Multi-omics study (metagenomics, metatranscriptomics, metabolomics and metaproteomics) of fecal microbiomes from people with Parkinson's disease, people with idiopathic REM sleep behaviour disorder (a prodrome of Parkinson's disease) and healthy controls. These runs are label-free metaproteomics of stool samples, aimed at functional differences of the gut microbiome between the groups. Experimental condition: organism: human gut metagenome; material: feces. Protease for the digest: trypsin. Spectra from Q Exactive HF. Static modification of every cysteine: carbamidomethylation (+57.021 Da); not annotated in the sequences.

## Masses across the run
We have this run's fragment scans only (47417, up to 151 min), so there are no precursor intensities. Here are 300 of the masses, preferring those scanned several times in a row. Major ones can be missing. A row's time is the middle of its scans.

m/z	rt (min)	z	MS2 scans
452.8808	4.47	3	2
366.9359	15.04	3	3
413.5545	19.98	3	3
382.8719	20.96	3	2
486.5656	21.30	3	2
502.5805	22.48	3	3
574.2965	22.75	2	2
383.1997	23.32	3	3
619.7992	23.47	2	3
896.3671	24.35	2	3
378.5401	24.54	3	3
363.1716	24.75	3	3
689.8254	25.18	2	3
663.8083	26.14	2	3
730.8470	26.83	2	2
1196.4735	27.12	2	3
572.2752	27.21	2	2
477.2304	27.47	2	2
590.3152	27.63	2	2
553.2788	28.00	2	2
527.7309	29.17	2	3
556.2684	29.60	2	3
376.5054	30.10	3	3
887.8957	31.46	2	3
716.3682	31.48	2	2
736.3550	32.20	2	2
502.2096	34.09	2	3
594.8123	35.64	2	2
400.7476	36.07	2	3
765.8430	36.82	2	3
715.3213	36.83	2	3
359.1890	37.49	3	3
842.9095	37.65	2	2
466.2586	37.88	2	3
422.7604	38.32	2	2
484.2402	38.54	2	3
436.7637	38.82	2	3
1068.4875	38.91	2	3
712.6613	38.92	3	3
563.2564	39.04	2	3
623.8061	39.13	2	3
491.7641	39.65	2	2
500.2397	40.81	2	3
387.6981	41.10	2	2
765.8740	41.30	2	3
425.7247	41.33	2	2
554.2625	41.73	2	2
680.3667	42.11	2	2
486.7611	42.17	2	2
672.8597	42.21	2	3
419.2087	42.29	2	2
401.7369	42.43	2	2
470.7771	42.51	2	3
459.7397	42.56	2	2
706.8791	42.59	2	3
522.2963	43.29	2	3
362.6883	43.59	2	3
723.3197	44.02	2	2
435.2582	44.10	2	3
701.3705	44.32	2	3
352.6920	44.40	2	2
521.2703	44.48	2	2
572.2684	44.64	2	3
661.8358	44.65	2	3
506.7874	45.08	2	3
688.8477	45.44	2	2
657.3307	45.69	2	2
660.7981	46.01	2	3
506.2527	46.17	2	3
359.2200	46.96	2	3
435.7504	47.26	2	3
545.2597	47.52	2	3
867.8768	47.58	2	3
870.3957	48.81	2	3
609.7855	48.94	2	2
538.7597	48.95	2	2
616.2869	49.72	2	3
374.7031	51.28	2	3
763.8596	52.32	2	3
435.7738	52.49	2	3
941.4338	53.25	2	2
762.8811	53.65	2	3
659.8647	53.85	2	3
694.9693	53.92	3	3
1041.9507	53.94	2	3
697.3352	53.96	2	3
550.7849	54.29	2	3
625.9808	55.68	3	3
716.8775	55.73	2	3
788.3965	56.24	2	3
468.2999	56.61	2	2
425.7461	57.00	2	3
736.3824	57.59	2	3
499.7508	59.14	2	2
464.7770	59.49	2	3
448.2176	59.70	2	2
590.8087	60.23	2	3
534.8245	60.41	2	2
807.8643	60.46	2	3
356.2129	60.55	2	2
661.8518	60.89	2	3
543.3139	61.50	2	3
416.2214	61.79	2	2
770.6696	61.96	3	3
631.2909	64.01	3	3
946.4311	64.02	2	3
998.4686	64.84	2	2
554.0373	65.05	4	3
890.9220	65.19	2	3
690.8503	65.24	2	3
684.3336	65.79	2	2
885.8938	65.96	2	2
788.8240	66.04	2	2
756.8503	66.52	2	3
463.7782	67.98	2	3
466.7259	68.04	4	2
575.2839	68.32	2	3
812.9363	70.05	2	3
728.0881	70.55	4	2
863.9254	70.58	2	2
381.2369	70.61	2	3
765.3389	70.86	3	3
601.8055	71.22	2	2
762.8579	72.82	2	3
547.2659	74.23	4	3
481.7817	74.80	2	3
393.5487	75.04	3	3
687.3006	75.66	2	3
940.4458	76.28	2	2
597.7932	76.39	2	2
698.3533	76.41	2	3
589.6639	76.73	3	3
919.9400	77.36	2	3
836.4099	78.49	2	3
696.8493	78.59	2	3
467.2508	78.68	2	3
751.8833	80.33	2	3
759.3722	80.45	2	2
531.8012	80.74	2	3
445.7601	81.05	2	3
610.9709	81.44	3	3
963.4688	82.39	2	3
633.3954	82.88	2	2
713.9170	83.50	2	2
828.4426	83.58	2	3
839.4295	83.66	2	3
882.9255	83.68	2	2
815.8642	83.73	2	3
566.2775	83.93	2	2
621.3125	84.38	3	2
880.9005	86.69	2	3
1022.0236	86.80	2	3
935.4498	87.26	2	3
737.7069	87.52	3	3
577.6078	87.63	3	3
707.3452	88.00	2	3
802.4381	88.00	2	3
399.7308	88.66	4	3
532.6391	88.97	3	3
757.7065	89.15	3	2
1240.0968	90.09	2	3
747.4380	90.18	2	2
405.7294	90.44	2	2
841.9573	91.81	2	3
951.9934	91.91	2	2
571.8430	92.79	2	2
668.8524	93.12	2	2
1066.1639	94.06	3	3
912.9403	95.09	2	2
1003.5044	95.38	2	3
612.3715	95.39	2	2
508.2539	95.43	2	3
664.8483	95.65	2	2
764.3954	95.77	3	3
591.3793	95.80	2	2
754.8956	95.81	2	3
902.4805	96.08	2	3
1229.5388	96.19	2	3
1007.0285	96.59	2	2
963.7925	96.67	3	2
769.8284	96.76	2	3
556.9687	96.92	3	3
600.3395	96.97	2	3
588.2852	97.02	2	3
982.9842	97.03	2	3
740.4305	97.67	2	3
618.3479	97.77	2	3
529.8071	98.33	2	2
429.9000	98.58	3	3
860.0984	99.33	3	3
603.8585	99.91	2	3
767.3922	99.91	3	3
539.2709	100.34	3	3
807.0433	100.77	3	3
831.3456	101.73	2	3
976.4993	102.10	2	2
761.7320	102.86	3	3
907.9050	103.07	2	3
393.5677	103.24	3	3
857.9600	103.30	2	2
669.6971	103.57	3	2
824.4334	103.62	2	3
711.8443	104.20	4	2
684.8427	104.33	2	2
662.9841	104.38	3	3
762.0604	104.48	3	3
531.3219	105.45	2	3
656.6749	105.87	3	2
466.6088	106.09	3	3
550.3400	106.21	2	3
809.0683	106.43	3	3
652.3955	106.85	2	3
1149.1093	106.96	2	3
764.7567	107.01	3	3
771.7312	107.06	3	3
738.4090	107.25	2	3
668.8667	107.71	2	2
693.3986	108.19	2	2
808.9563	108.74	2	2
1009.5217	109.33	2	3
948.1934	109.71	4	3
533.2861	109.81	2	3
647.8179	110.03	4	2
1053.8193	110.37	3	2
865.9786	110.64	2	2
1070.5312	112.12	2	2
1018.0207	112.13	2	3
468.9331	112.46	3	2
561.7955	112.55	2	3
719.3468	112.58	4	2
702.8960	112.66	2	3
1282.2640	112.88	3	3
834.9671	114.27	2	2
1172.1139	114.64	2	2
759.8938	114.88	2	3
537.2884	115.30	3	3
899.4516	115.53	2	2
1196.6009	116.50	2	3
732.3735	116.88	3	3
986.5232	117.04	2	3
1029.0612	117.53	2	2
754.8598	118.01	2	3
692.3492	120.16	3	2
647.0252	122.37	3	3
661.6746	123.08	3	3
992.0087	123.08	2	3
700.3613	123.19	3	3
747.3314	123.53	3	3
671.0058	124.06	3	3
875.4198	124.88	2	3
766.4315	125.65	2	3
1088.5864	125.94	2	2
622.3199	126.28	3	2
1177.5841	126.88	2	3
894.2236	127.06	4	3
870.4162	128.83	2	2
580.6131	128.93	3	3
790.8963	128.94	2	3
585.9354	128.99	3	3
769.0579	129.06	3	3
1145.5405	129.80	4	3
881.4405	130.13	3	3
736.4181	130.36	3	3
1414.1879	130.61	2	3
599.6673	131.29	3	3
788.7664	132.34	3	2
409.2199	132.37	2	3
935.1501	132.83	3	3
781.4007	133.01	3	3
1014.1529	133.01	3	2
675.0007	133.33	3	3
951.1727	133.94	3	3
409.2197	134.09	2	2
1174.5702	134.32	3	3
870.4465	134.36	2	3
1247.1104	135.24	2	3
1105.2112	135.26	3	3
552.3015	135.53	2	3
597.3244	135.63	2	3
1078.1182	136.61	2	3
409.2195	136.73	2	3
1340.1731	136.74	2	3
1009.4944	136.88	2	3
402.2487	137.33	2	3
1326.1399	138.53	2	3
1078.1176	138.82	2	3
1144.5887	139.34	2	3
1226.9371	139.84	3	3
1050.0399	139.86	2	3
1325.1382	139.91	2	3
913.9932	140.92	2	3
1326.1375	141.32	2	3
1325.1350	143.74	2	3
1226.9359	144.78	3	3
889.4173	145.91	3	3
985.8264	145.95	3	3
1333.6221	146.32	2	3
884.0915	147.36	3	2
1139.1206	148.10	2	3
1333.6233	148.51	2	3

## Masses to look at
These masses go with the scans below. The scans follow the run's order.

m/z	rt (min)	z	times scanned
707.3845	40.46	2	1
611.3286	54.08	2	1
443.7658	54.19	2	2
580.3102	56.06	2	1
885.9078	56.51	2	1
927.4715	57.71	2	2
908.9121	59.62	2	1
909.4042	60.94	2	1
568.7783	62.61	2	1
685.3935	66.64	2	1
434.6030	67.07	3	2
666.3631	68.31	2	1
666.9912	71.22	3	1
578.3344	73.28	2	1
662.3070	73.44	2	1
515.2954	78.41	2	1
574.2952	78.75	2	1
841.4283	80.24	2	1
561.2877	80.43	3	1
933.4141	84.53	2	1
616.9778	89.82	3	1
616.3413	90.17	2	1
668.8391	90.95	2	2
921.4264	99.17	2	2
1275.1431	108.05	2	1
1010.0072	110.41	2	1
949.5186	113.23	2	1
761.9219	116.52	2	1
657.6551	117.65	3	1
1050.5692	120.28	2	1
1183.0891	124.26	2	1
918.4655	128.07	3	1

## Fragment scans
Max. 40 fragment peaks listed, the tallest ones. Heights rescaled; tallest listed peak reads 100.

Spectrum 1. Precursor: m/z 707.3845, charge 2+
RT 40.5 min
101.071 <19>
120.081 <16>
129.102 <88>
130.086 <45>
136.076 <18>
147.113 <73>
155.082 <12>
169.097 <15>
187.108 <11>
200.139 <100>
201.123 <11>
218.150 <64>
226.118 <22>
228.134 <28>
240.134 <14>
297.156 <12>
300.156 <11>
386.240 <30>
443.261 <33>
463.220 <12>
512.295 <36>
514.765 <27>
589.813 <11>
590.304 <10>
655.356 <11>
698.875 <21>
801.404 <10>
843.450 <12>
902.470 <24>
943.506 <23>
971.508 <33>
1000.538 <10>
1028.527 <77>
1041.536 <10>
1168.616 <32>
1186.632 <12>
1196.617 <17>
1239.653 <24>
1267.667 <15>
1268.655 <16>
Candidates, best first:
  NIQRPFSQGPAAK (99%)
Peak annotations: [(147.113, "y1"), (218.150, "y2"), (386.240, "y4"), (443.261, "y5"), (902.470, "y9"), (1186.632, "y11"), (228.134, "b2"), (512.295, "b4"), (843.450, "b7"), (971.508, "b8"), (1028.527, "b9"), (514.765, "b9^2"), (1196.617, "b11"), (129.102, "y1-H2O"), (130.086, "y1-NH3"), (201.123, "y2-NH3"), (1168.616, "y11-H2O"), (589.813, "b11-H2O^2"), (590.304, "b11-NH3^2"), (200.139, "a2"), (943.506, "a8"), (1000.538, "a9"), (698.875, "parent-NH3^2"), (155.082, "internal GP"), (169.097, "internal PA"), (226.118, "internal GPA"), (240.134, "internal PAA"), (297.156, "internal GPAA"), (101.071, "Imm-Q"), (120.081, "Imm-F")]

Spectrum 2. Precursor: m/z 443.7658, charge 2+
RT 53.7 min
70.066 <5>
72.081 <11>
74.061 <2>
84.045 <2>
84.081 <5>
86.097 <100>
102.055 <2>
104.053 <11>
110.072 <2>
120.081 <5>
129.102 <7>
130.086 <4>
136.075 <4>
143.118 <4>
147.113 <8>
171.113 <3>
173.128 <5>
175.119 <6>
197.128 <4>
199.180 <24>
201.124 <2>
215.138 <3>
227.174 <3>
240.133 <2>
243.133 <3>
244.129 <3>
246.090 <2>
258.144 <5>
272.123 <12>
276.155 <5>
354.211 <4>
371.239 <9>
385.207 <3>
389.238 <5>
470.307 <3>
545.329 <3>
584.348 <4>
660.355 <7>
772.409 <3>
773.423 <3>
Candidates, best first:
  LIDGVLEK (98%)
Peak annotations: [(147.113, "y1"), (276.155, "y2"), (389.238, "y3"), (545.329, "y5"), (660.355, "y6"), (227.174, "b2"), (129.102, "y1-H2O"), (130.086, "y1-NH3"), (258.144, "y2-H2O"), (199.180, "a2"), (215.138, "internal LE-CO"), (243.133, "internal LE"), (272.123, "internal DGV"), (385.207, "internal IDGV"), (72.081, "Imm-V"), (84.045, "Imm-E-H2O"), (84.081, "Imm-K-NH3"), (86.097, "Imm-L/I"), (102.055, "Imm-E")]

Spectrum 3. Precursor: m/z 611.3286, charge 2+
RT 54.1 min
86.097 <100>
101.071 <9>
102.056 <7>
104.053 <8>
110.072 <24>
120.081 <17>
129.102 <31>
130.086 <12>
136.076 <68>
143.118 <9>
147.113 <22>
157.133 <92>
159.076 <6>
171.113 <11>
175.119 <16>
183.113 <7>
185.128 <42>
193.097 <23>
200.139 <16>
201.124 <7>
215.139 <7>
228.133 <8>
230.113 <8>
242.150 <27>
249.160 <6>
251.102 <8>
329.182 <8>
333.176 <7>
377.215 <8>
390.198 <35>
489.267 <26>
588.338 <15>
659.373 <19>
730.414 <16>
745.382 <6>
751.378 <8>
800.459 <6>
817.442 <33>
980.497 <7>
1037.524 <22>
Candidates, best first:
  ALGYSAAVVGGEK (99%)
Peak annotations: [(147.113, "y1"), (333.176, "y3"), (390.198, "y4"), (489.267, "y5"), (588.338, "y6"), (659.373, "y7"), (730.414, "y8"), (817.442, "y9"), (980.497, "y10"), (1037.524, "y11"), (185.128, "b2"), (242.150, "b3"), (129.102, "y1-H2O"), (130.086, "y1-NH3"), (157.133, "a2"), (143.118, "internal LG-CO"), (159.076, "internal SA"), (171.113, "internal LG"), (230.113, "internal SAA"), (251.102, "internal YS"), (329.182, "internal SAAV"), (86.097, "Imm-L/I"), (102.056, "Imm-E"), (136.076, "Imm-Y")]

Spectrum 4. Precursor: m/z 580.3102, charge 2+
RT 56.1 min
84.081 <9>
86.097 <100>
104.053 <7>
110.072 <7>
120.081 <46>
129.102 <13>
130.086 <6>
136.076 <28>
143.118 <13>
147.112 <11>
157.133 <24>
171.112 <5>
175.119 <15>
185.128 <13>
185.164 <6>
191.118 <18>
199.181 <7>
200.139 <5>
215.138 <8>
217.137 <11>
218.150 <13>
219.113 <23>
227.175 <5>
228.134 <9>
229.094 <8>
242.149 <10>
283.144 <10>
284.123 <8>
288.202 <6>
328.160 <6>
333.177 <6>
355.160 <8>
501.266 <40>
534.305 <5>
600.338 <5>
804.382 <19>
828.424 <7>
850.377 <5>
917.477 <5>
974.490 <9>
Candidates, best first:
  FAINNVPADAK (99%)
Peak annotations: [(147.112, "y1"), (218.150, "y2"), (333.177, "y3"), (501.266, "y5"), (600.338, "y6"), (828.424, "y8"), (219.113, "b2"), (129.102, "y1-H2O"), (130.086, "y1-NH3"), (200.139, "y2-H2O"), (191.118, "a2"), (157.133, "internal AI-CO"), (185.128, "internal AI"), (228.134, "internal IN"), (229.094, "internal NN"), (284.123, "internal PAD"), (328.160, "internal NNV"), (355.160, "internal PADA"), (84.081, "Imm-K-NH3"), (86.097, "Imm-L/I"), (120.081, "Imm-F")]

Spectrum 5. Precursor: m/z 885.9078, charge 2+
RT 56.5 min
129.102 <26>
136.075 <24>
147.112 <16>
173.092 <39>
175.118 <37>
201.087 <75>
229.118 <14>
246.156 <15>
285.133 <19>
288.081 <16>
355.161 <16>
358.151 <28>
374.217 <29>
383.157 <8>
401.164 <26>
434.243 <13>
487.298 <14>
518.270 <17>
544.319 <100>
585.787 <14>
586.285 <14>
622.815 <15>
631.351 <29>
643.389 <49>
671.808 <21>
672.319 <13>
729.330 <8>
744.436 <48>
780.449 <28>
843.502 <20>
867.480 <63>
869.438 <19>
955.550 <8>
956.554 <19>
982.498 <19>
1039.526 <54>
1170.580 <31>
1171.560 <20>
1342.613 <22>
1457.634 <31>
Candidates, best first:
  AEIDGDMGDSHVGLQAR (99%)
Peak annotations: [(175.118, "y1"), (246.156, "y2"), (374.217, "y3"), (487.298, "y4"), (544.319, "y5"), (643.389, "y6"), (780.449, "y7"), (867.480, "y8"), (434.243, "y8^2"), (982.498, "y9"), (1039.526, "y10"), (585.787, "y11^2"), (1342.613, "y13"), (671.808, "y13^2"), (1457.634, "y14"), (729.330, "y14^2"), (201.087, "b2"), (173.092, "a2"), (229.118, "internal ID"), (288.081, "internal DGD"), (401.164, "internal IDGD"), (586.285, "y11^2+i")]

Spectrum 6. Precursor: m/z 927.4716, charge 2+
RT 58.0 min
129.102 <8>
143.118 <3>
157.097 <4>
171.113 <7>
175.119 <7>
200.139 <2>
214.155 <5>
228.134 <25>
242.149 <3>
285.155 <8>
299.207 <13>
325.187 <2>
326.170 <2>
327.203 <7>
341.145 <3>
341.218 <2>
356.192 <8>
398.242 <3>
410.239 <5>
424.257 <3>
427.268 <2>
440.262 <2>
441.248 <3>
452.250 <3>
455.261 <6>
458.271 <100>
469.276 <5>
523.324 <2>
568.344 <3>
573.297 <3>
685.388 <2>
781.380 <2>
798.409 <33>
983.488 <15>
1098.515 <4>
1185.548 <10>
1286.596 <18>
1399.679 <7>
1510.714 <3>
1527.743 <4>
Candidates, best first:
  VAGVQITSDGQPGADPSVR (99%)
Peak annotations: [(175.119, "y1"), (458.271, "y4"), (573.297, "y5"), (798.409, "y8"), (983.488, "y10"), (1098.515, "y11"), (1185.548, "y12"), (1286.596, "y13"), (1399.679, "y14"), (1527.743, "y15"), (171.113, "b2"), (228.134, "b3"), (327.203, "b4"), (455.261, "b5"), (568.344, "b6"), (440.262, "y4-H2O"), (441.248, "y4-NH3"), (781.380, "y8-NH3"), (1510.714, "y15-NH3"), (143.118, "a2"), (200.139, "a3"), (299.207, "a4"), (427.268, "a5"), (129.102, "internal GV-CO"), (157.097, "internal GV"), (214.155, "internal QI-CO"), (242.149, "internal QI"), (285.155, "internal GVQ"), (341.145, "internal PGAD"), (341.218, "internal VQI"), (356.192, "internal AGVQ"), (398.242, "internal GVQI")]

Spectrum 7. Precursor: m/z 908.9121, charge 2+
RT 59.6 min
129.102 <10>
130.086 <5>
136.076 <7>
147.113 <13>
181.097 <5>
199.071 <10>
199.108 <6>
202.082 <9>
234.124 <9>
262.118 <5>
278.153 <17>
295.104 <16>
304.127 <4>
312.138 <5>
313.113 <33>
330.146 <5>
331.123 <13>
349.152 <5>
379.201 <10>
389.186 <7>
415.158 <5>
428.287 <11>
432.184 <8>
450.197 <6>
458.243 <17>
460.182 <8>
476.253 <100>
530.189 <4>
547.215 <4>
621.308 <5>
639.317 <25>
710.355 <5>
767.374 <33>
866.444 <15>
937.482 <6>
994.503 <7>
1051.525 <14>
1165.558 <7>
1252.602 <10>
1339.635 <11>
Candidates, best first:
  ESNFSSNGGAVGAYPTMK (99%)
Peak annotations: [(147.113, "y1"), (278.153, "y2"), (379.201, "y3"), (476.253, "y4"), (639.317, "y5"), (710.355, "y6"), (767.374, "y7"), (866.444, "y8"), (937.482, "y9"), (994.503, "y10"), (1051.525, "y11"), (1165.558, "y12"), (1252.602, "y13"), (1339.635, "y14"), (331.123, "b3"), (129.102, "y1-H2O"), (130.086, "y1-NH3"), (458.243, "y4-H2O"), (621.308, "y5-H2O"), (199.071, "b2-H2O"), (313.113, "b3-H2O"), (460.182, "b4-H2O"), (547.215, "b5-H2O"), (181.097, "internal PT-H2O"), (199.108, "internal PT"), (202.082, "internal SN"), (234.124, "internal NF-CO"), (262.118, "internal NF"), (312.138, "internal PTM-H2O"), (330.146, "internal PTM"), (349.152, "internal SNF"), (136.076, "Imm-Y")]

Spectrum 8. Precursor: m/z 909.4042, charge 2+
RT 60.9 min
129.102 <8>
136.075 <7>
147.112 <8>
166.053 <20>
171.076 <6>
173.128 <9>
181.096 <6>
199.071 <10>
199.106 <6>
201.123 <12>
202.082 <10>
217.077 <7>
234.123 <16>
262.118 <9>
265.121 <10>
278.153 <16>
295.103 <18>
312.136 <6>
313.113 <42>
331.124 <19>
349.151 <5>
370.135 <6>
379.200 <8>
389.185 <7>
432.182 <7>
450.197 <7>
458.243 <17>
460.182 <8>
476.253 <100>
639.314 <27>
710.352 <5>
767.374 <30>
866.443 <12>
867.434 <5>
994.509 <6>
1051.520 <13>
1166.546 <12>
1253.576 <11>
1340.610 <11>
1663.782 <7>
Relative to scan 7, the neutral mass is about 0.98 Da heavier. The peaks in common include scan 7's y3, y4, y5, y6, y7, y8, y10 and y11. Moved by the same mass: that scan's y12 to 1166.546, y13 to 1253.576, y14 to 1340.610.
Candidates, best first:
  ESNFSSN[+0.9840]GGAVGAYPTMK (99%)
Peak annotations: [(147.112, "y1"), (278.153, "y2"), (379.200, "y3"), (476.253, "y4"), (639.314, "y5"), (710.352, "y6"), (767.374, "y7"), (866.443, "y8"), (994.509, "y10"), (1051.520, "y11"), (1166.546, "y12"), (1253.576, "y13"), (1340.610, "y14"), (331.124, "b3"), (129.102, "y1-H2O"), (458.243, "y4-H2O"), (199.071, "b2-H2O"), (313.113, "b3-H2O"), (460.182, "b4-H2O"), (181.096, "internal PT-H2O"), (199.106, "internal PT"), (202.082, "internal SN"), (234.123, "internal NF-CO"), (262.118, "internal NF"), (349.151, "internal SNF"), (136.075, "Imm-Y")]

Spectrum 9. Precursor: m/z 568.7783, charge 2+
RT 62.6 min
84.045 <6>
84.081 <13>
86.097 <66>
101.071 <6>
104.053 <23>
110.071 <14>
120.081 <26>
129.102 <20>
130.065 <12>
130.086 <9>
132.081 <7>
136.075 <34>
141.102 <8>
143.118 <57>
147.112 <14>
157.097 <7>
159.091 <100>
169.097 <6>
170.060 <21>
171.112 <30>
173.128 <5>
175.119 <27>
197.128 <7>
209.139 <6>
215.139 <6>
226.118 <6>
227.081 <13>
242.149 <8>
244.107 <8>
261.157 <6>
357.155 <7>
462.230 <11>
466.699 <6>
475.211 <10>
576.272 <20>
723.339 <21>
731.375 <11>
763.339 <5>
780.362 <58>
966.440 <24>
Candidates, best first:
  AVWGFNGTER (99%)
Peak annotations: [(175.119, "y1"), (462.230, "y4"), (576.272, "y5"), (723.339, "y6"), (780.362, "y7"), (966.440, "y8"), (171.112, "b2"), (763.339, "y7-NH3"), (475.211, "y8-NH3^2"), (143.118, "a2"), (244.107, "internal WG"), (84.045, "Imm-E-H2O"), (120.081, "Imm-F"), (159.091, "Imm-W")]

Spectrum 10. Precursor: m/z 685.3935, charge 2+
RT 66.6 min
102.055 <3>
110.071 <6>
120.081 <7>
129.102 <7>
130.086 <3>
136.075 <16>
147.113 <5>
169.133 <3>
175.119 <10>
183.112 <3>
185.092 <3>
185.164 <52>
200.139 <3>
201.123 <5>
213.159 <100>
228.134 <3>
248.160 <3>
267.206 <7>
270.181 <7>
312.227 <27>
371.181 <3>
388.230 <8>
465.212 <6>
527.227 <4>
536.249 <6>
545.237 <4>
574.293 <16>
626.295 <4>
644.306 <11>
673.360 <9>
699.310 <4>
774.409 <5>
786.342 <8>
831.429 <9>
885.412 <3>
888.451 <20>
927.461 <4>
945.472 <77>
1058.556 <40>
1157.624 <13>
Candidates, best first:
  VLVLGGGTVGEAAAR (99%)
Peak annotations: [(175.119, "y1"), (388.230, "y4"), (574.293, "y6"), (673.360, "y7"), (774.409, "y8"), (831.429, "y9"), (888.451, "y10"), (945.472, "y11"), (1058.556, "y12"), (1157.624, "y13"), (213.159, "b2"), (312.227, "b3"), (927.461, "y11-H2O"), (185.164, "a2"), (183.112, "internal TV-H2O"), (201.123, "internal TV"), (228.134, "internal LGG"), (270.181, "internal VLG"), (102.055, "Imm-E")]

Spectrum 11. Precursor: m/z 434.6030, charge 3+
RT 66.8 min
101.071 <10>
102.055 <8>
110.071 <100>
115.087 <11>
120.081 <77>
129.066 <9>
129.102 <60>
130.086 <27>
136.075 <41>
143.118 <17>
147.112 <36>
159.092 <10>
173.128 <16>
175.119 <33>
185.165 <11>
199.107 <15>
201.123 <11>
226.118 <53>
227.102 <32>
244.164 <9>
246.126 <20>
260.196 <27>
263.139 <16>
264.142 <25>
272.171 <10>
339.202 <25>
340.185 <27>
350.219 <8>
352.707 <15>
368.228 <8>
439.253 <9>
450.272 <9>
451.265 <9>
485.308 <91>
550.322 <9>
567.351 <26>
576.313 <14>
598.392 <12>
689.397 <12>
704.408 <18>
Candidates, best first:
  KPELVHIPQLK (99%)
Peak annotations: [(147.112, "y1"), (260.196, "y2"), (485.308, "y4"), (598.392, "y5"), (368.228, "y6^2"), (567.351, "b5"), (704.408, "b6"), (352.707, "b6^2"), (129.102, "y1-H2O"), (130.086, "y1-NH3"), (450.272, "b4-H2O"), (550.322, "b5-NH3"), (339.202, "internal IPQ"), (340.185, "internal PEL"), (350.219, "internal LVH"), (439.253, "internal PELV"), (576.313, "internal PELVH"), (689.397, "internal PELVHI"), (101.071, "Imm-Q"), (102.055, "Imm-E"), (110.071, "Imm-H")]

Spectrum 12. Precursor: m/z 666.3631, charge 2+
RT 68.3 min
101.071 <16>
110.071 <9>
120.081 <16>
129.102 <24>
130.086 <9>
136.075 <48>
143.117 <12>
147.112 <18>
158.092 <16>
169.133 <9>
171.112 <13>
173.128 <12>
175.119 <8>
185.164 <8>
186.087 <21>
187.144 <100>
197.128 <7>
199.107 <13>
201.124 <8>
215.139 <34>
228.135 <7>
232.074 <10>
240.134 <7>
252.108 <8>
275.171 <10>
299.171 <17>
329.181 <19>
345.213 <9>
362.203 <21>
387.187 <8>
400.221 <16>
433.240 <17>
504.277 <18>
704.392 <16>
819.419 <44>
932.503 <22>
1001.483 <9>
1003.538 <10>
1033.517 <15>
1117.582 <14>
Candidates, best first:
  TLNAIDSLAASGAK (99%)
Peak annotations: [(147.112, "y1"), (275.171, "y3"), (362.203, "y4"), (433.240, "y5"), (504.277, "y6"), (704.392, "y8"), (819.419, "y9"), (932.503, "y10"), (1003.538, "y11"), (1117.582, "y12"), (215.139, "b2"), (329.181, "b3"), (400.221, "b4"), (129.102, "y1-H2O"), (130.086, "y1-NH3"), (201.124, "y2-NH3"), (197.128, "b2-H2O"), (187.144, "a2"), (158.092, "internal NA-CO"), (186.087, "internal NA"), (228.135, "internal LN"), (299.171, "internal LNA"), (387.187, "internal AIDS")]

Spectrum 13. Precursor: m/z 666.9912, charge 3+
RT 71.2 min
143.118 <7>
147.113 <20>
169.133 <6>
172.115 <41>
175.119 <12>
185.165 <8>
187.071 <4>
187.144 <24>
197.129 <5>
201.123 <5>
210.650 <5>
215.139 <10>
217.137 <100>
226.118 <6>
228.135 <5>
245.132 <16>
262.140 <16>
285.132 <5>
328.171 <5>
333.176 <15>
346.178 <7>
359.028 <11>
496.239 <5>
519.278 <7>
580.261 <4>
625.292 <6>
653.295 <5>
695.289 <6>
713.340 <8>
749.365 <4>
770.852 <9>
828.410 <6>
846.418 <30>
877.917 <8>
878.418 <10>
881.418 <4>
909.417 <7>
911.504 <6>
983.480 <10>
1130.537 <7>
Candidates, best first:
  MITLDTGHFHPTESVADK (99%)
Peak annotations: [(147.113, "y1"), (262.140, "y2"), (333.176, "y3"), (519.278, "y5"), (749.365, "y7"), (846.418, "y8"), (983.480, "y9"), (1130.537, "y10"), (713.340, "y13^2"), (770.852, "y14^2"), (877.917, "y16^2"), (245.132, "b2"), (346.178, "b3"), (828.410, "y8-H2O"), (328.171, "b3-H2O"), (217.137, "a2"), (187.071, "internal AD"), (187.144, "internal IT-CO"), (197.129, "internal IT-H2O"), (215.139, "internal IT"), (285.132, "internal HF"), (878.418, "y16^2+i")]

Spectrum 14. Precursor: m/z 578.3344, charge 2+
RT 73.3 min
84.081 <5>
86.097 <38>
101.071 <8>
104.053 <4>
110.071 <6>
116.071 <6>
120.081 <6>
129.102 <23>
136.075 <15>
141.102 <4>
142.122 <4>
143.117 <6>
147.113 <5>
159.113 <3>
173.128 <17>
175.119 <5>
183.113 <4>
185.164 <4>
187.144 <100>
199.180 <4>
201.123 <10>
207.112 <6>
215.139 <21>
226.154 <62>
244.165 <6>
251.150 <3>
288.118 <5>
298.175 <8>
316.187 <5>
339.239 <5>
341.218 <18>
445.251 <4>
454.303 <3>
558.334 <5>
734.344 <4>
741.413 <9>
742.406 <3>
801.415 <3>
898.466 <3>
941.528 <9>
Candidates, best first:
  TITVSAELPKP (99%)
Peak annotations: [(116.071, "y1"), (244.165, "y2"), (341.218, "y3"), (454.303, "y4"), (741.413, "y7"), (941.528, "y9"), (215.139, "b2"), (316.187, "b3"), (226.154, "y2-H2O"), (298.175, "b3-H2O"), (187.144, "a2"), (173.128, "internal TV-CO"), (183.113, "internal TV-H2O"), (201.123, "internal TV"), (288.118, "internal SAE"), (339.239, "internal LPK"), (84.081, "Imm-K-NH3"), (86.097, "Imm-L/I")]

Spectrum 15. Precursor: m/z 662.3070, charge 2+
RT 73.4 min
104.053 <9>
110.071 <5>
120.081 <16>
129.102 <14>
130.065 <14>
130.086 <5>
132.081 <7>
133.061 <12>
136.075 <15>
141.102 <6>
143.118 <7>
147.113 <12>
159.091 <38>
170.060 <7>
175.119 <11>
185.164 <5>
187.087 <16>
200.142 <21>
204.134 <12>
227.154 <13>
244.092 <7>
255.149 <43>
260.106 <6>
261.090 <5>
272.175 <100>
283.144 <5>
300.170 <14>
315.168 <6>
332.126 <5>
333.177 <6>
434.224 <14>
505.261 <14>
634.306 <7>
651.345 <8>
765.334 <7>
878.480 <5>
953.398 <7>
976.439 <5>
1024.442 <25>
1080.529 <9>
Candidates, best first:
  WIAGMMEATEGK (99%)
Peak annotations: [(147.113, "y1"), (204.134, "y2"), (333.177, "y3"), (434.224, "y4"), (505.261, "y5"), (634.306, "y6"), (953.398, "y9"), (1024.442, "y10"), (300.170, "b2"), (129.102, "y1-H2O"), (130.086, "y1-NH3"), (315.168, "y3-H2O"), (272.175, "a2"), (260.106, "internal AGM"), (261.090, "internal ME"), (332.126, "internal MEA"), (104.053, "Imm-M"), (159.091, "Imm-W")]

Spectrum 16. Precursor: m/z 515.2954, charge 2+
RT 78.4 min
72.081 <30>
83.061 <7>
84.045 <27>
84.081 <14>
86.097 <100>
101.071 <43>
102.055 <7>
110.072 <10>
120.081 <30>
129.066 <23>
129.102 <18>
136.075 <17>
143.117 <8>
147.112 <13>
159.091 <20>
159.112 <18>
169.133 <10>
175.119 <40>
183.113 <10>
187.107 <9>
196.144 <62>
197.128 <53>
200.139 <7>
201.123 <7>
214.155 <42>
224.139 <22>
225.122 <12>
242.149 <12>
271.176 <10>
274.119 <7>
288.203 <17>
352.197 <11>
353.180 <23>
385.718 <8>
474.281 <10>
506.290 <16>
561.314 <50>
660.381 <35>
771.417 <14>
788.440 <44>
Candidates, best first:
  QIQVSWLR (98%)
Peak annotations: [(175.119, "y1"), (288.203, "y2"), (474.281, "y3"), (561.314, "y4"), (660.381, "y5"), (788.440, "y6"), (242.149, "b2"), (271.176, "y2-NH3"), (771.417, "y6-NH3"), (385.718, "y6-H2O^2"), (224.139, "b2-H2O"), (225.122, "b2-NH3"), (352.197, "b3-H2O"), (353.180, "b3-NH3"), (101.071, "a1"), (214.155, "a2"), (506.290, "parent-H2O^2"), (159.112, "internal VS-CO"), (187.107, "internal VS"), (274.119, "internal SW"), (72.081, "Imm-V"), (84.045, "Imm-Q-NH3"), (86.097, "Imm-L/I"), (159.091, "Imm-W")]

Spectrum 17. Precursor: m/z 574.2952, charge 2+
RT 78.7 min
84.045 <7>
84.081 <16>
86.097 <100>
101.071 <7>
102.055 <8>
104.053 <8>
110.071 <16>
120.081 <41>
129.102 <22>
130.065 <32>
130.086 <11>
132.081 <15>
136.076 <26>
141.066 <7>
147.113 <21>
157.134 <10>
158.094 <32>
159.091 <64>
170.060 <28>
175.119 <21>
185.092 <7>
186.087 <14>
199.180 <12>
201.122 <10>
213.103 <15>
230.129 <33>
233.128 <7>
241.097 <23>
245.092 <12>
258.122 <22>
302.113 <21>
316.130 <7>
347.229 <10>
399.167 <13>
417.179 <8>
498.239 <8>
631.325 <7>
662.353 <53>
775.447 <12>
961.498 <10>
Candidates, best first:
  WALDPSMTVK (99%)
Peak annotations: [(147.113, "y1"), (347.229, "y3"), (662.353, "y6"), (961.498, "y9"), (258.122, "b2"), (129.102, "y1-H2O"), (130.086, "y1-NH3"), (230.129, "a2"), (185.092, "internal PS"), (201.122, "internal TV"), (316.130, "internal PSM"), (417.179, "internal PSMT"), (84.081, "Imm-K-NH3"), (86.097, "Imm-L/I"), (104.053, "Imm-M"), (159.091, "Imm-W")]

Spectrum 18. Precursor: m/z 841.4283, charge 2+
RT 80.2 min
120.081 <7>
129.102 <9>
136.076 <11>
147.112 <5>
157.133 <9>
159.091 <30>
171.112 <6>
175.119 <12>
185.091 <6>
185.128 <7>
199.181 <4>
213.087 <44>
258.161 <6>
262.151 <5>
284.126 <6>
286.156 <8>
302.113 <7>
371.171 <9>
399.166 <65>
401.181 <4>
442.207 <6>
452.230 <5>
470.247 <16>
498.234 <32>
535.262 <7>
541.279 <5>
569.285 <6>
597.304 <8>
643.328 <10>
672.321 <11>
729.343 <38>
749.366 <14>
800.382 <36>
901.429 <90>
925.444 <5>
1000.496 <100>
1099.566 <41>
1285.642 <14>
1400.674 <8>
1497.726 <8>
Candidates, best first:
  IAPDWVVTAGHCISR (99%)
Peak annotations: [(175.119, "y1"), (262.151, "y2"), (535.262, "y4"), (672.321, "y5"), (729.343, "y6"), (800.382, "y7"), (901.429, "y8"), (1000.496, "y9"), (1099.566, "y10"), (1285.642, "y11"), (643.328, "y11^2"), (1400.674, "y12"), (1497.726, "y13"), (749.366, "y13^2"), (185.128, "b2"), (541.279, "y10-H2O^2"), (157.133, "a2"), (185.091, "internal PD-CO"), (213.087, "internal PD"), (258.161, "internal WV-CO"), (284.126, "internal APD"), (286.156, "internal WV"), (302.113, "internal DW"), (399.166, "internal PDW"), (401.181, "internal DWV"), (498.234, "internal PDWV"), (597.304, "internal PDWVV"), (159.091, "Imm-W")]

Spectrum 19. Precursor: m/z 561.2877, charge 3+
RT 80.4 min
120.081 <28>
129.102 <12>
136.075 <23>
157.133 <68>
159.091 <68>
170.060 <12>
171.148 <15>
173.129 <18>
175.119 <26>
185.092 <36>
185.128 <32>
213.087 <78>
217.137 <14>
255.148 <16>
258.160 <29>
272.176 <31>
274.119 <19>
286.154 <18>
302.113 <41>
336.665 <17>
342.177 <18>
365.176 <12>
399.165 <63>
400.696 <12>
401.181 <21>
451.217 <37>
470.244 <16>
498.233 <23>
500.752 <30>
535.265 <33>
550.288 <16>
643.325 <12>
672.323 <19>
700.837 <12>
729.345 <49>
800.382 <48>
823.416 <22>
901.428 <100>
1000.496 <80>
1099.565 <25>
The same neutral mass as scan 18, at another charge and at about the same time. Shared peaks include that scan's y4, y5, y6, y7, y8, y9, y10 and y11^2.
Candidates, best first:
  IAPDWVVTAGHCISR (99%)
Peak annotations: [(175.119, "y1"), (535.265, "y4"), (672.323, "y5"), (336.665, "y5^2"), (729.345, "y6"), (365.176, "y6^2"), (800.382, "y7"), (400.696, "y7^2"), (901.428, "y8"), (451.217, "y8^2"), (1000.496, "y9"), (500.752, "y9^2"), (1099.565, "y10"), (550.288, "y10^2"), (643.325, "y11^2"), (700.837, "y12^2"), (185.128, "b2"), (157.133, "a2"), (185.092, "internal PD-CO"), (213.087, "internal PD"), (258.160, "internal WV-CO"), (274.119, "internal DW-CO"), (286.154, "internal WV"), (302.113, "internal DW"), (399.165, "internal PDW"), (401.181, "internal DWV"), (498.233, "internal PDWV"), (159.091, "Imm-W")]

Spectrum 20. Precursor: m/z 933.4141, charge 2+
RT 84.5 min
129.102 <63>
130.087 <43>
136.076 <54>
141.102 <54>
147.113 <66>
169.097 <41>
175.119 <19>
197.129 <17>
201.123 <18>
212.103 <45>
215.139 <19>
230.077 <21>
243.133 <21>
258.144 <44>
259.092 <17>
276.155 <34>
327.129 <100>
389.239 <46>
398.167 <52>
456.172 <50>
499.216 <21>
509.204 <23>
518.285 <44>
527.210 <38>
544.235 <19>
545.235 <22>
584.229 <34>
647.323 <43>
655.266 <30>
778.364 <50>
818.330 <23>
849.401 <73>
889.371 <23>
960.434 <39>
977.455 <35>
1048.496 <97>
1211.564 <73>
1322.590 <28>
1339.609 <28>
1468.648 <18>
Candidates, best first:
  APNDEQYAQAMEELEK (99%)
Peak annotations: [(147.113, "y1"), (276.155, "y2"), (389.239, "y3"), (518.285, "y4"), (647.323, "y5"), (778.364, "y6"), (849.401, "y7"), (977.455, "y8"), (1048.496, "y9"), (1211.564, "y10"), (1339.609, "y11"), (1468.648, "y12"), (169.097, "b2"), (398.167, "b4"), (527.210, "b5"), (655.266, "b6"), (818.330, "b7"), (889.371, "b8"), (129.102, "y1-H2O"), (130.087, "y1-NH3"), (258.144, "y2-H2O"), (960.434, "y8-NH3"), (1322.590, "y11-NH3"), (141.102, "a2"), (499.216, "a5"), (212.103, "internal PN"), (215.139, "internal EL-CO"), (230.077, "internal ND"), (243.133, "internal EL"), (259.092, "internal EE"), (327.129, "internal PND"), (456.172, "internal PNDE"), (584.229, "internal PNDEQ"), (136.076, "Imm-Y")]

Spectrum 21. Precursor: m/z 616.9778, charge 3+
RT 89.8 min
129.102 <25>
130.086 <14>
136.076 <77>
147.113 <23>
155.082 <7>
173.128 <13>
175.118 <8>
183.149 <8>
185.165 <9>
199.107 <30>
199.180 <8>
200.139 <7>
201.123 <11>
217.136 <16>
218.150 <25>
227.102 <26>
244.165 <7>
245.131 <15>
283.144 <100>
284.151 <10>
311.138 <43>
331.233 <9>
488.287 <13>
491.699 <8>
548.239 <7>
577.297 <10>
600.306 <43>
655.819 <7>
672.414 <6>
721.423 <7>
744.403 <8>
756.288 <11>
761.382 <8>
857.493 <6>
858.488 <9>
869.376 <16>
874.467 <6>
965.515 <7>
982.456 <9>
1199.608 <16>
Candidates, best first:
  FYLPEPEDHYNIIAK (99%)
Peak annotations: [(147.113, "y1"), (218.150, "y2"), (331.233, "y3"), (721.423, "y6"), (858.488, "y7"), (1199.608, "y10"), (600.306, "y10^2"), (311.138, "b2"), (129.102, "y1-H2O"), (130.086, "y1-NH3"), (200.139, "y2-H2O"), (201.123, "y2-NH3"), (655.819, "y11-H2O^2"), (761.382, "y13-NH3^2"), (283.144, "a2"), (199.107, "internal PE-CO"), (227.102, "internal PE"), (136.076, "Imm-Y")]

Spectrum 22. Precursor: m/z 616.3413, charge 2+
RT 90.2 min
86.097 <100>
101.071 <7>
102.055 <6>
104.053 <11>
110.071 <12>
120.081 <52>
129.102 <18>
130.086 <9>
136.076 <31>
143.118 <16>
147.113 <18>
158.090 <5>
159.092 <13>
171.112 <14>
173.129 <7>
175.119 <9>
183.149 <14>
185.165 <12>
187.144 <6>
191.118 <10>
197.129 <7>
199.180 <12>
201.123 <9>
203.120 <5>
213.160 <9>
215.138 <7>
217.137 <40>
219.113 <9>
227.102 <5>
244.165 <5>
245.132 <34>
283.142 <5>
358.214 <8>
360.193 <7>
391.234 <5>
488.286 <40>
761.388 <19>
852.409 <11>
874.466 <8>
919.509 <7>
Candidates, best first:
  MLIIGSEPPFK (90%)
Peak annotations: [(147.113, "y1"), (391.234, "y3"), (488.286, "y4"), (761.388, "y7"), (874.466, "y8"), (245.132, "b2"), (358.214, "b3"), (129.102, "y1-H2O"), (130.086, "y1-NH3"), (217.137, "a2"), (143.118, "internal IG-CO"), (171.112, "internal IG"), (227.102, "internal EP"), (86.097, "Imm-L/I"), (102.055, "Imm-E"), (104.053, "Imm-M"), (120.081, "Imm-F")]

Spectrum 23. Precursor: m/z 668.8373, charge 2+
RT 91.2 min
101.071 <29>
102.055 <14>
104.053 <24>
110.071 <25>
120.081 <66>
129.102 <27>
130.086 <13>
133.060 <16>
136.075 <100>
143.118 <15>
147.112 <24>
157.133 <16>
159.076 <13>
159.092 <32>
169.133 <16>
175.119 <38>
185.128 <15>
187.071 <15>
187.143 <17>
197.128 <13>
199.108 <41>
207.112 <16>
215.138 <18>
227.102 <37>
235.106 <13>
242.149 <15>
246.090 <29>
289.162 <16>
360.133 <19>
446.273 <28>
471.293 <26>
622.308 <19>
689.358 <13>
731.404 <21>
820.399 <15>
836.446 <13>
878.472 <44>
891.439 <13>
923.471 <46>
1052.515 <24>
Candidates, best first:
  MNNVFGLDIGTR (99%)
Peak annotations: [(175.119, "y1"), (446.273, "y4"), (731.404, "y7"), (878.472, "y8"), (246.090, "b2"), (360.133, "b3"), (104.053, "Imm-M"), (120.081, "Imm-F")]

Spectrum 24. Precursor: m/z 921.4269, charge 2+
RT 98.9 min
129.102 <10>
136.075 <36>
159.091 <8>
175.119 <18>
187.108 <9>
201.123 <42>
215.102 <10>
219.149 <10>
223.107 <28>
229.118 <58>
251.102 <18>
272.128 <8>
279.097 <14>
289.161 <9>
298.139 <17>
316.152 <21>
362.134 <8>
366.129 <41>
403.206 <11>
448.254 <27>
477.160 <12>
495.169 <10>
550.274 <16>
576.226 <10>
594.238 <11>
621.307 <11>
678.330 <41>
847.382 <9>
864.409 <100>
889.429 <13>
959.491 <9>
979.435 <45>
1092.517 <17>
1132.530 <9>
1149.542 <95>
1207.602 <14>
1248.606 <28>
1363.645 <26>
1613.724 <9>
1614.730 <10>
Candidates, best first:
  VESYDVGLDWGAFNNR (99%)
Peak annotations: [(175.119, "y1"), (289.161, "y2"), (403.206, "y3"), (550.274, "y4"), (621.307, "y5"), (678.330, "y6"), (864.409, "y7"), (979.435, "y8"), (1092.517, "y9"), (1149.542, "y10"), (1248.606, "y11"), (1363.645, "y12"), (1613.724, "y14"), (229.118, "b2"), (316.152, "b3"), (594.238, "b5"), (847.382, "y7-NH3"), (298.139, "b3-H2O"), (576.226, "b5-H2O"), (201.123, "a2"), (187.108, "internal DV-CO"), (215.102, "internal DV"), (223.107, "internal SY-CO"), (251.102, "internal SY"), (279.097, "internal YD"), (366.129, "internal SYD"), (495.169, "internal ESYD"), (136.075, "Imm-Y"), (159.091, "Imm-W"), (1614.730, "y14+i")]

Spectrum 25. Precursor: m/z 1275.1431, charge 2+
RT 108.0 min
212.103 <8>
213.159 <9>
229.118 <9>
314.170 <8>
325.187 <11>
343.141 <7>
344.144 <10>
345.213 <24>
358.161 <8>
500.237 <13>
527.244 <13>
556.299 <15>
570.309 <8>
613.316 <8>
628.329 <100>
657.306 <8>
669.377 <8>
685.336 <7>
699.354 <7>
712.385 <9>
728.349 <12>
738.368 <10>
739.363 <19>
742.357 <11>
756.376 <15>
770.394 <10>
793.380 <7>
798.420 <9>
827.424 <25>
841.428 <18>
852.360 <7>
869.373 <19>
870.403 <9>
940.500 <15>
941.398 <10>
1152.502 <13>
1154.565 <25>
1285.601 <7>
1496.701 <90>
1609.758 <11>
Candidates, best first:
  LVVEDLEAAIPN[+0.9840]MPVEAQPGEPTK picked at isotope +1 (85%)
Peak annotations: [(345.213, "y3"), (628.329, "y6"), (756.376, "y7"), (827.424, "y8"), (213.159, "b2"), (556.299, "b5"), (669.377, "b6"), (798.420, "b7"), (940.500, "b9"), (738.368, "y7-H2O"), (739.363, "y7-NH3"), (314.170, "internal LEA"), (344.144, "internal VED"), (358.161, "internal EDL")]

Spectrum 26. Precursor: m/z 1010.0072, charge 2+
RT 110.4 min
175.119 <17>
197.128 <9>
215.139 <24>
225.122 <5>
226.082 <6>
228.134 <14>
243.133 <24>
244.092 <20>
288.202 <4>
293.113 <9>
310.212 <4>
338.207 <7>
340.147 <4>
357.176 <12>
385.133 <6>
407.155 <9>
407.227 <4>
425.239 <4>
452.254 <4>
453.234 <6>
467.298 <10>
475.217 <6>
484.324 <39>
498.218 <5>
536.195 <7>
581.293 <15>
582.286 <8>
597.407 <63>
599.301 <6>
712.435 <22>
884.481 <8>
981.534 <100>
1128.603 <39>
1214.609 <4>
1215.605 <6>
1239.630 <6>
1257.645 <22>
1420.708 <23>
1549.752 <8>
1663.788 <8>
Candidates, best first:
  ELLNEYEFPGDDIPVIR (99%)
Peak annotations: [(175.119, "y1"), (288.202, "y2"), (484.324, "y4"), (597.407, "y5"), (712.435, "y6"), (884.481, "y8"), (981.534, "y9"), (1128.603, "y10"), (1257.645, "y11"), (1420.708, "y12"), (1549.752, "y13"), (1663.788, "y14"), (243.133, "b2"), (599.301, "b5"), (467.298, "y4-NH3"), (1239.630, "y11-H2O"), (225.122, "b2-H2O"), (338.207, "b3-H2O"), (452.254, "b4-H2O"), (453.234, "b4-NH3"), (581.293, "b5-H2O"), (215.139, "a2"), (197.128, "internal PV"), (226.082, "internal NE-H2O"), (228.134, "internal LN"), (244.092, "internal NE"), (293.113, "internal EY"), (310.212, "internal IPV"), (357.176, "internal LNE"), (385.133, "internal PGDD"), (407.155, "internal NEY"), (425.239, "internal DIPV"), (498.218, "internal PGDDI"), (536.195, "internal NEYE")]

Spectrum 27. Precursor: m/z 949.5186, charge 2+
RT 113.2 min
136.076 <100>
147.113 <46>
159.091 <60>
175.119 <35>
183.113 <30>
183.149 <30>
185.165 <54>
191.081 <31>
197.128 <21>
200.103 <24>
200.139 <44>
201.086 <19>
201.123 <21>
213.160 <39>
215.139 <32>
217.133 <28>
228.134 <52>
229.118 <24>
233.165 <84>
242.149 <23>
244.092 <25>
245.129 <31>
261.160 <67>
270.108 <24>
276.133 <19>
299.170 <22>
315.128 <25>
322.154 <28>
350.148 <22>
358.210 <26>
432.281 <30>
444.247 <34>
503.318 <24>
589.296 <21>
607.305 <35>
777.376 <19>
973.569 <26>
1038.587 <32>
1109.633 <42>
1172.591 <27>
Candidates, best first:
  LFAGADTLATSYALATAIK (90%)
Peak annotations: [(147.113, "y1"), (432.281, "y4"), (503.318, "y5"), (1038.587, "y10"), (261.160, "b2"), (233.165, "a2"), (200.103, "internal AGA"), (244.092, "internal GAD"), (276.133, "internal FAG"), (315.128, "internal AGAD"), (136.076, "Imm-Y")]

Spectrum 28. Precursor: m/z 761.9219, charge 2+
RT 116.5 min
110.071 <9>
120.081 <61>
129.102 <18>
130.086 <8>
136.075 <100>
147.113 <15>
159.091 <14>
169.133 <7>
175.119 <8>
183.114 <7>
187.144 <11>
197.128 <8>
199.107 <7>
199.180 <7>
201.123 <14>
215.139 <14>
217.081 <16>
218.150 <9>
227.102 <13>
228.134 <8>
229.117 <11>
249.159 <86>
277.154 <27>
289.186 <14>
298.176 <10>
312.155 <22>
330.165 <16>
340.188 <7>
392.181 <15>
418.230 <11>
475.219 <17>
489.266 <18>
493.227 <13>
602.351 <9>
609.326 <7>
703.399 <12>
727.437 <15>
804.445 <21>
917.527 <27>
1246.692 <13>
Candidates, best first:
  YIDTILTTIAEAAK (99%)
Peak annotations: [(147.113, "y1"), (218.150, "y2"), (289.186, "y3"), (418.230, "y4"), (489.266, "y5"), (602.351, "y6"), (703.399, "y7"), (804.445, "y8"), (917.527, "y9"), (1246.692, "y12"), (277.154, "b2"), (392.181, "b3"), (493.227, "b4"), (129.102, "y1-H2O"), (130.086, "y1-NH3"), (201.123, "y2-NH3"), (475.219, "b4-H2O"), (249.159, "a2"), (187.144, "internal TI-CO"), (197.128, "internal TI-H2O"), (215.139, "internal TI"), (217.081, "internal DT"), (229.117, "internal ID"), (312.155, "internal IDT-H2O"), (330.165, "internal IDT"), (136.075, "Imm-Y")]

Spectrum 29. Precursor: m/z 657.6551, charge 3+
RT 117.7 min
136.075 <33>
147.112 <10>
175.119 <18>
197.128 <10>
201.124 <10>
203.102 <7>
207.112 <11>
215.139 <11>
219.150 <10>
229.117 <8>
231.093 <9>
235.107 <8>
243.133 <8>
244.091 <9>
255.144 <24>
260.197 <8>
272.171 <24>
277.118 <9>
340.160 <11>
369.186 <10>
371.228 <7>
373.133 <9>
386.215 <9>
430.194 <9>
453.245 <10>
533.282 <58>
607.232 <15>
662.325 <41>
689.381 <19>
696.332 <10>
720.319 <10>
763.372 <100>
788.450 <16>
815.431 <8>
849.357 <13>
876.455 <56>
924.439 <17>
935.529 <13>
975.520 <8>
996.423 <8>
Candidates, best first:
  YADQEIEFVITEFNPR (99%)
Peak annotations: [(175.119, "y1"), (272.171, "y2"), (386.215, "y3"), (533.282, "y4"), (662.325, "y5"), (763.372, "y6"), (876.455, "y7"), (975.520, "y8"), (235.107, "b2"), (607.232, "b5"), (720.319, "b6"), (849.357, "b7"), (996.423, "b8"), (255.144, "y2-NH3"), (369.186, "y3-NH3"), (207.112, "a2"), (197.128, "internal IT-H2O"), (215.139, "internal IT"), (243.133, "internal EI"), (244.091, "internal DQ"), (277.118, "internal EF"), (373.133, "internal DQE"), (136.075, "Imm-Y")]
Probable second peptide in the scan: NPQLQDLDIFVNSVEIK/3 at m/z 658.02, with y1 147.112, y2 260.197, b3 340.160, b4 453.245, y6 689.381, b6 696.332, y7 788.450, b8 924.439

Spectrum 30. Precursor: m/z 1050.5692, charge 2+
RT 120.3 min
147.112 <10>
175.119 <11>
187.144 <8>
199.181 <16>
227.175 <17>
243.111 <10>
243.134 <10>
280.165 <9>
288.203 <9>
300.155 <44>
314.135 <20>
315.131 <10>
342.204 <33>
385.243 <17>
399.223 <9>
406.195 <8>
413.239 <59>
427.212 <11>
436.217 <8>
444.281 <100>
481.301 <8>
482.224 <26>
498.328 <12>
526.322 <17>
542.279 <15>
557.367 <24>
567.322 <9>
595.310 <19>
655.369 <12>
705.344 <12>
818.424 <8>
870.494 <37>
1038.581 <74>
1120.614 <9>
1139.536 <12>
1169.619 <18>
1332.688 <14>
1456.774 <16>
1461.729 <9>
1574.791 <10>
Candidates, best first:
  LLDAIIEYMPAPTDIPSIK (99%)
Peak annotations: [(147.112, "y1"), (444.281, "y4"), (557.367, "y5"), (870.494, "y8"), (1038.581, "y10"), (1169.619, "y11"), (1332.688, "y12"), (1461.729, "y13"), (1574.791, "y14"), (227.175, "b2"), (342.204, "b3"), (413.239, "b4"), (526.322, "b5"), (655.369, "y6-NH3"), (199.181, "a2"), (385.243, "a4"), (498.328, "a5"), (243.134, "internal IE"), (300.155, "internal LDA"), (314.135, "internal PTD"), (406.195, "internal IEY"), (482.224, "internal PAPTD"), (595.310, "internal PAPTDI")]

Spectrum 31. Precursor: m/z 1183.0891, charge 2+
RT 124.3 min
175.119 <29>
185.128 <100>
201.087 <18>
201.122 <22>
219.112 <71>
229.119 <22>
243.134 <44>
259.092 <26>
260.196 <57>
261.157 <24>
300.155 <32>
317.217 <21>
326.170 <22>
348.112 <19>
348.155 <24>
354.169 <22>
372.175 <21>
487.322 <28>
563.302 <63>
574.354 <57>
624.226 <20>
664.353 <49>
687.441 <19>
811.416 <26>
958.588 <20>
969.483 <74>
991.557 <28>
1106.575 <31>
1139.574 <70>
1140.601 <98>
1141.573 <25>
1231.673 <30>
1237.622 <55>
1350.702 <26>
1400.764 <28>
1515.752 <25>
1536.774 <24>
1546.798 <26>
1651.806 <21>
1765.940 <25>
Candidates, best first:
  AIMVNNADWLMDLNYVDVLR (90%)
Peak annotations: [(175.119, "y1"), (991.557, "y8"), (1106.575, "y9"), (1237.622, "y10"), (1350.702, "y11"), (1536.774, "y12"), (1651.806, "y13"), (185.128, "b2")]

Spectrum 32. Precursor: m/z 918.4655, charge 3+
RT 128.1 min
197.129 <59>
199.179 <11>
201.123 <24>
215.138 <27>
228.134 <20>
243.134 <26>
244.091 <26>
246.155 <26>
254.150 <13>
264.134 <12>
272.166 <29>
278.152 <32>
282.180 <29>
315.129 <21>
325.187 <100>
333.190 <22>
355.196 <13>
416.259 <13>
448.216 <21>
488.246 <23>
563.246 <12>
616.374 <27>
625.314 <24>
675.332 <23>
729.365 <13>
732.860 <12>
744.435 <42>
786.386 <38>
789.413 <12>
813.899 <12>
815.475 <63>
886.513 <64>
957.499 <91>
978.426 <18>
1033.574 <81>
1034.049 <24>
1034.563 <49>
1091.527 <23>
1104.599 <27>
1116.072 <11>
Candidates, best first: unidentified

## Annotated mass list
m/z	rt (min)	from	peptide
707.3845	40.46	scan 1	NIQRPFSQGPAAK
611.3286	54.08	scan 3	ALGYSAAVVGGEK
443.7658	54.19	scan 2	LIDGVLEK
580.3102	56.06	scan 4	FAINNVPADAK
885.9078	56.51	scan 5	AEIDGDMGDSHVGLQAR
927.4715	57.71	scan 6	VAGVQITSDGQPGADPSVR
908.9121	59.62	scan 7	ESNFSSNGGAVGAYPTMK
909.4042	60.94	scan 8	ESNFSSN[+0.9840]GGAVGAYPTMK
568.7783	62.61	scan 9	AVWGFNGTER
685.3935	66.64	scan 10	VLVLGGGTVGEAAAR
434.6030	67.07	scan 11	KPELVHIPQLK
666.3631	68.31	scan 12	TLNAIDSLAASGAK
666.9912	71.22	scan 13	MITLDTGHFHPTESVADK
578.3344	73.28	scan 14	TITVSAELPKP
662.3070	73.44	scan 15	WIAGMMEATEGK
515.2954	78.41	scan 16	QIQVSWLR
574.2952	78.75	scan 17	WALDPSMTVK
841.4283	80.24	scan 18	IAPDWVVTAGHCISR
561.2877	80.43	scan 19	IAPDWVVTAGHCISR
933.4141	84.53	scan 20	APNDEQYAQAMEELEK
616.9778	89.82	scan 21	FYLPEPEDHYNIIAK
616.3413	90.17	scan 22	MLIIGSEPPFK
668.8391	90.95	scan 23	MNNVFGLDIGTR
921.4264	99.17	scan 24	VESYDVGLDWGAFNNR
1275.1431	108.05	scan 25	LVVEDLEAAIPN[+0.9840]MPVEAQPGEPTK picked at isotope +1
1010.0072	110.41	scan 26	ELLNEYEFPGDDIPVIR
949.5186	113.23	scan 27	LFAGADTLATSYALATAIK
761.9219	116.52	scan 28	YIDTILTTIAEAAK
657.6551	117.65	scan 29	YADQEIEFVITEFNPR
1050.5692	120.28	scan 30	LLDAIIEYMPAPTDIPSIK
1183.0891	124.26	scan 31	AIMVNNADWLMDLNYVDVLR
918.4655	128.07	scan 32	unknown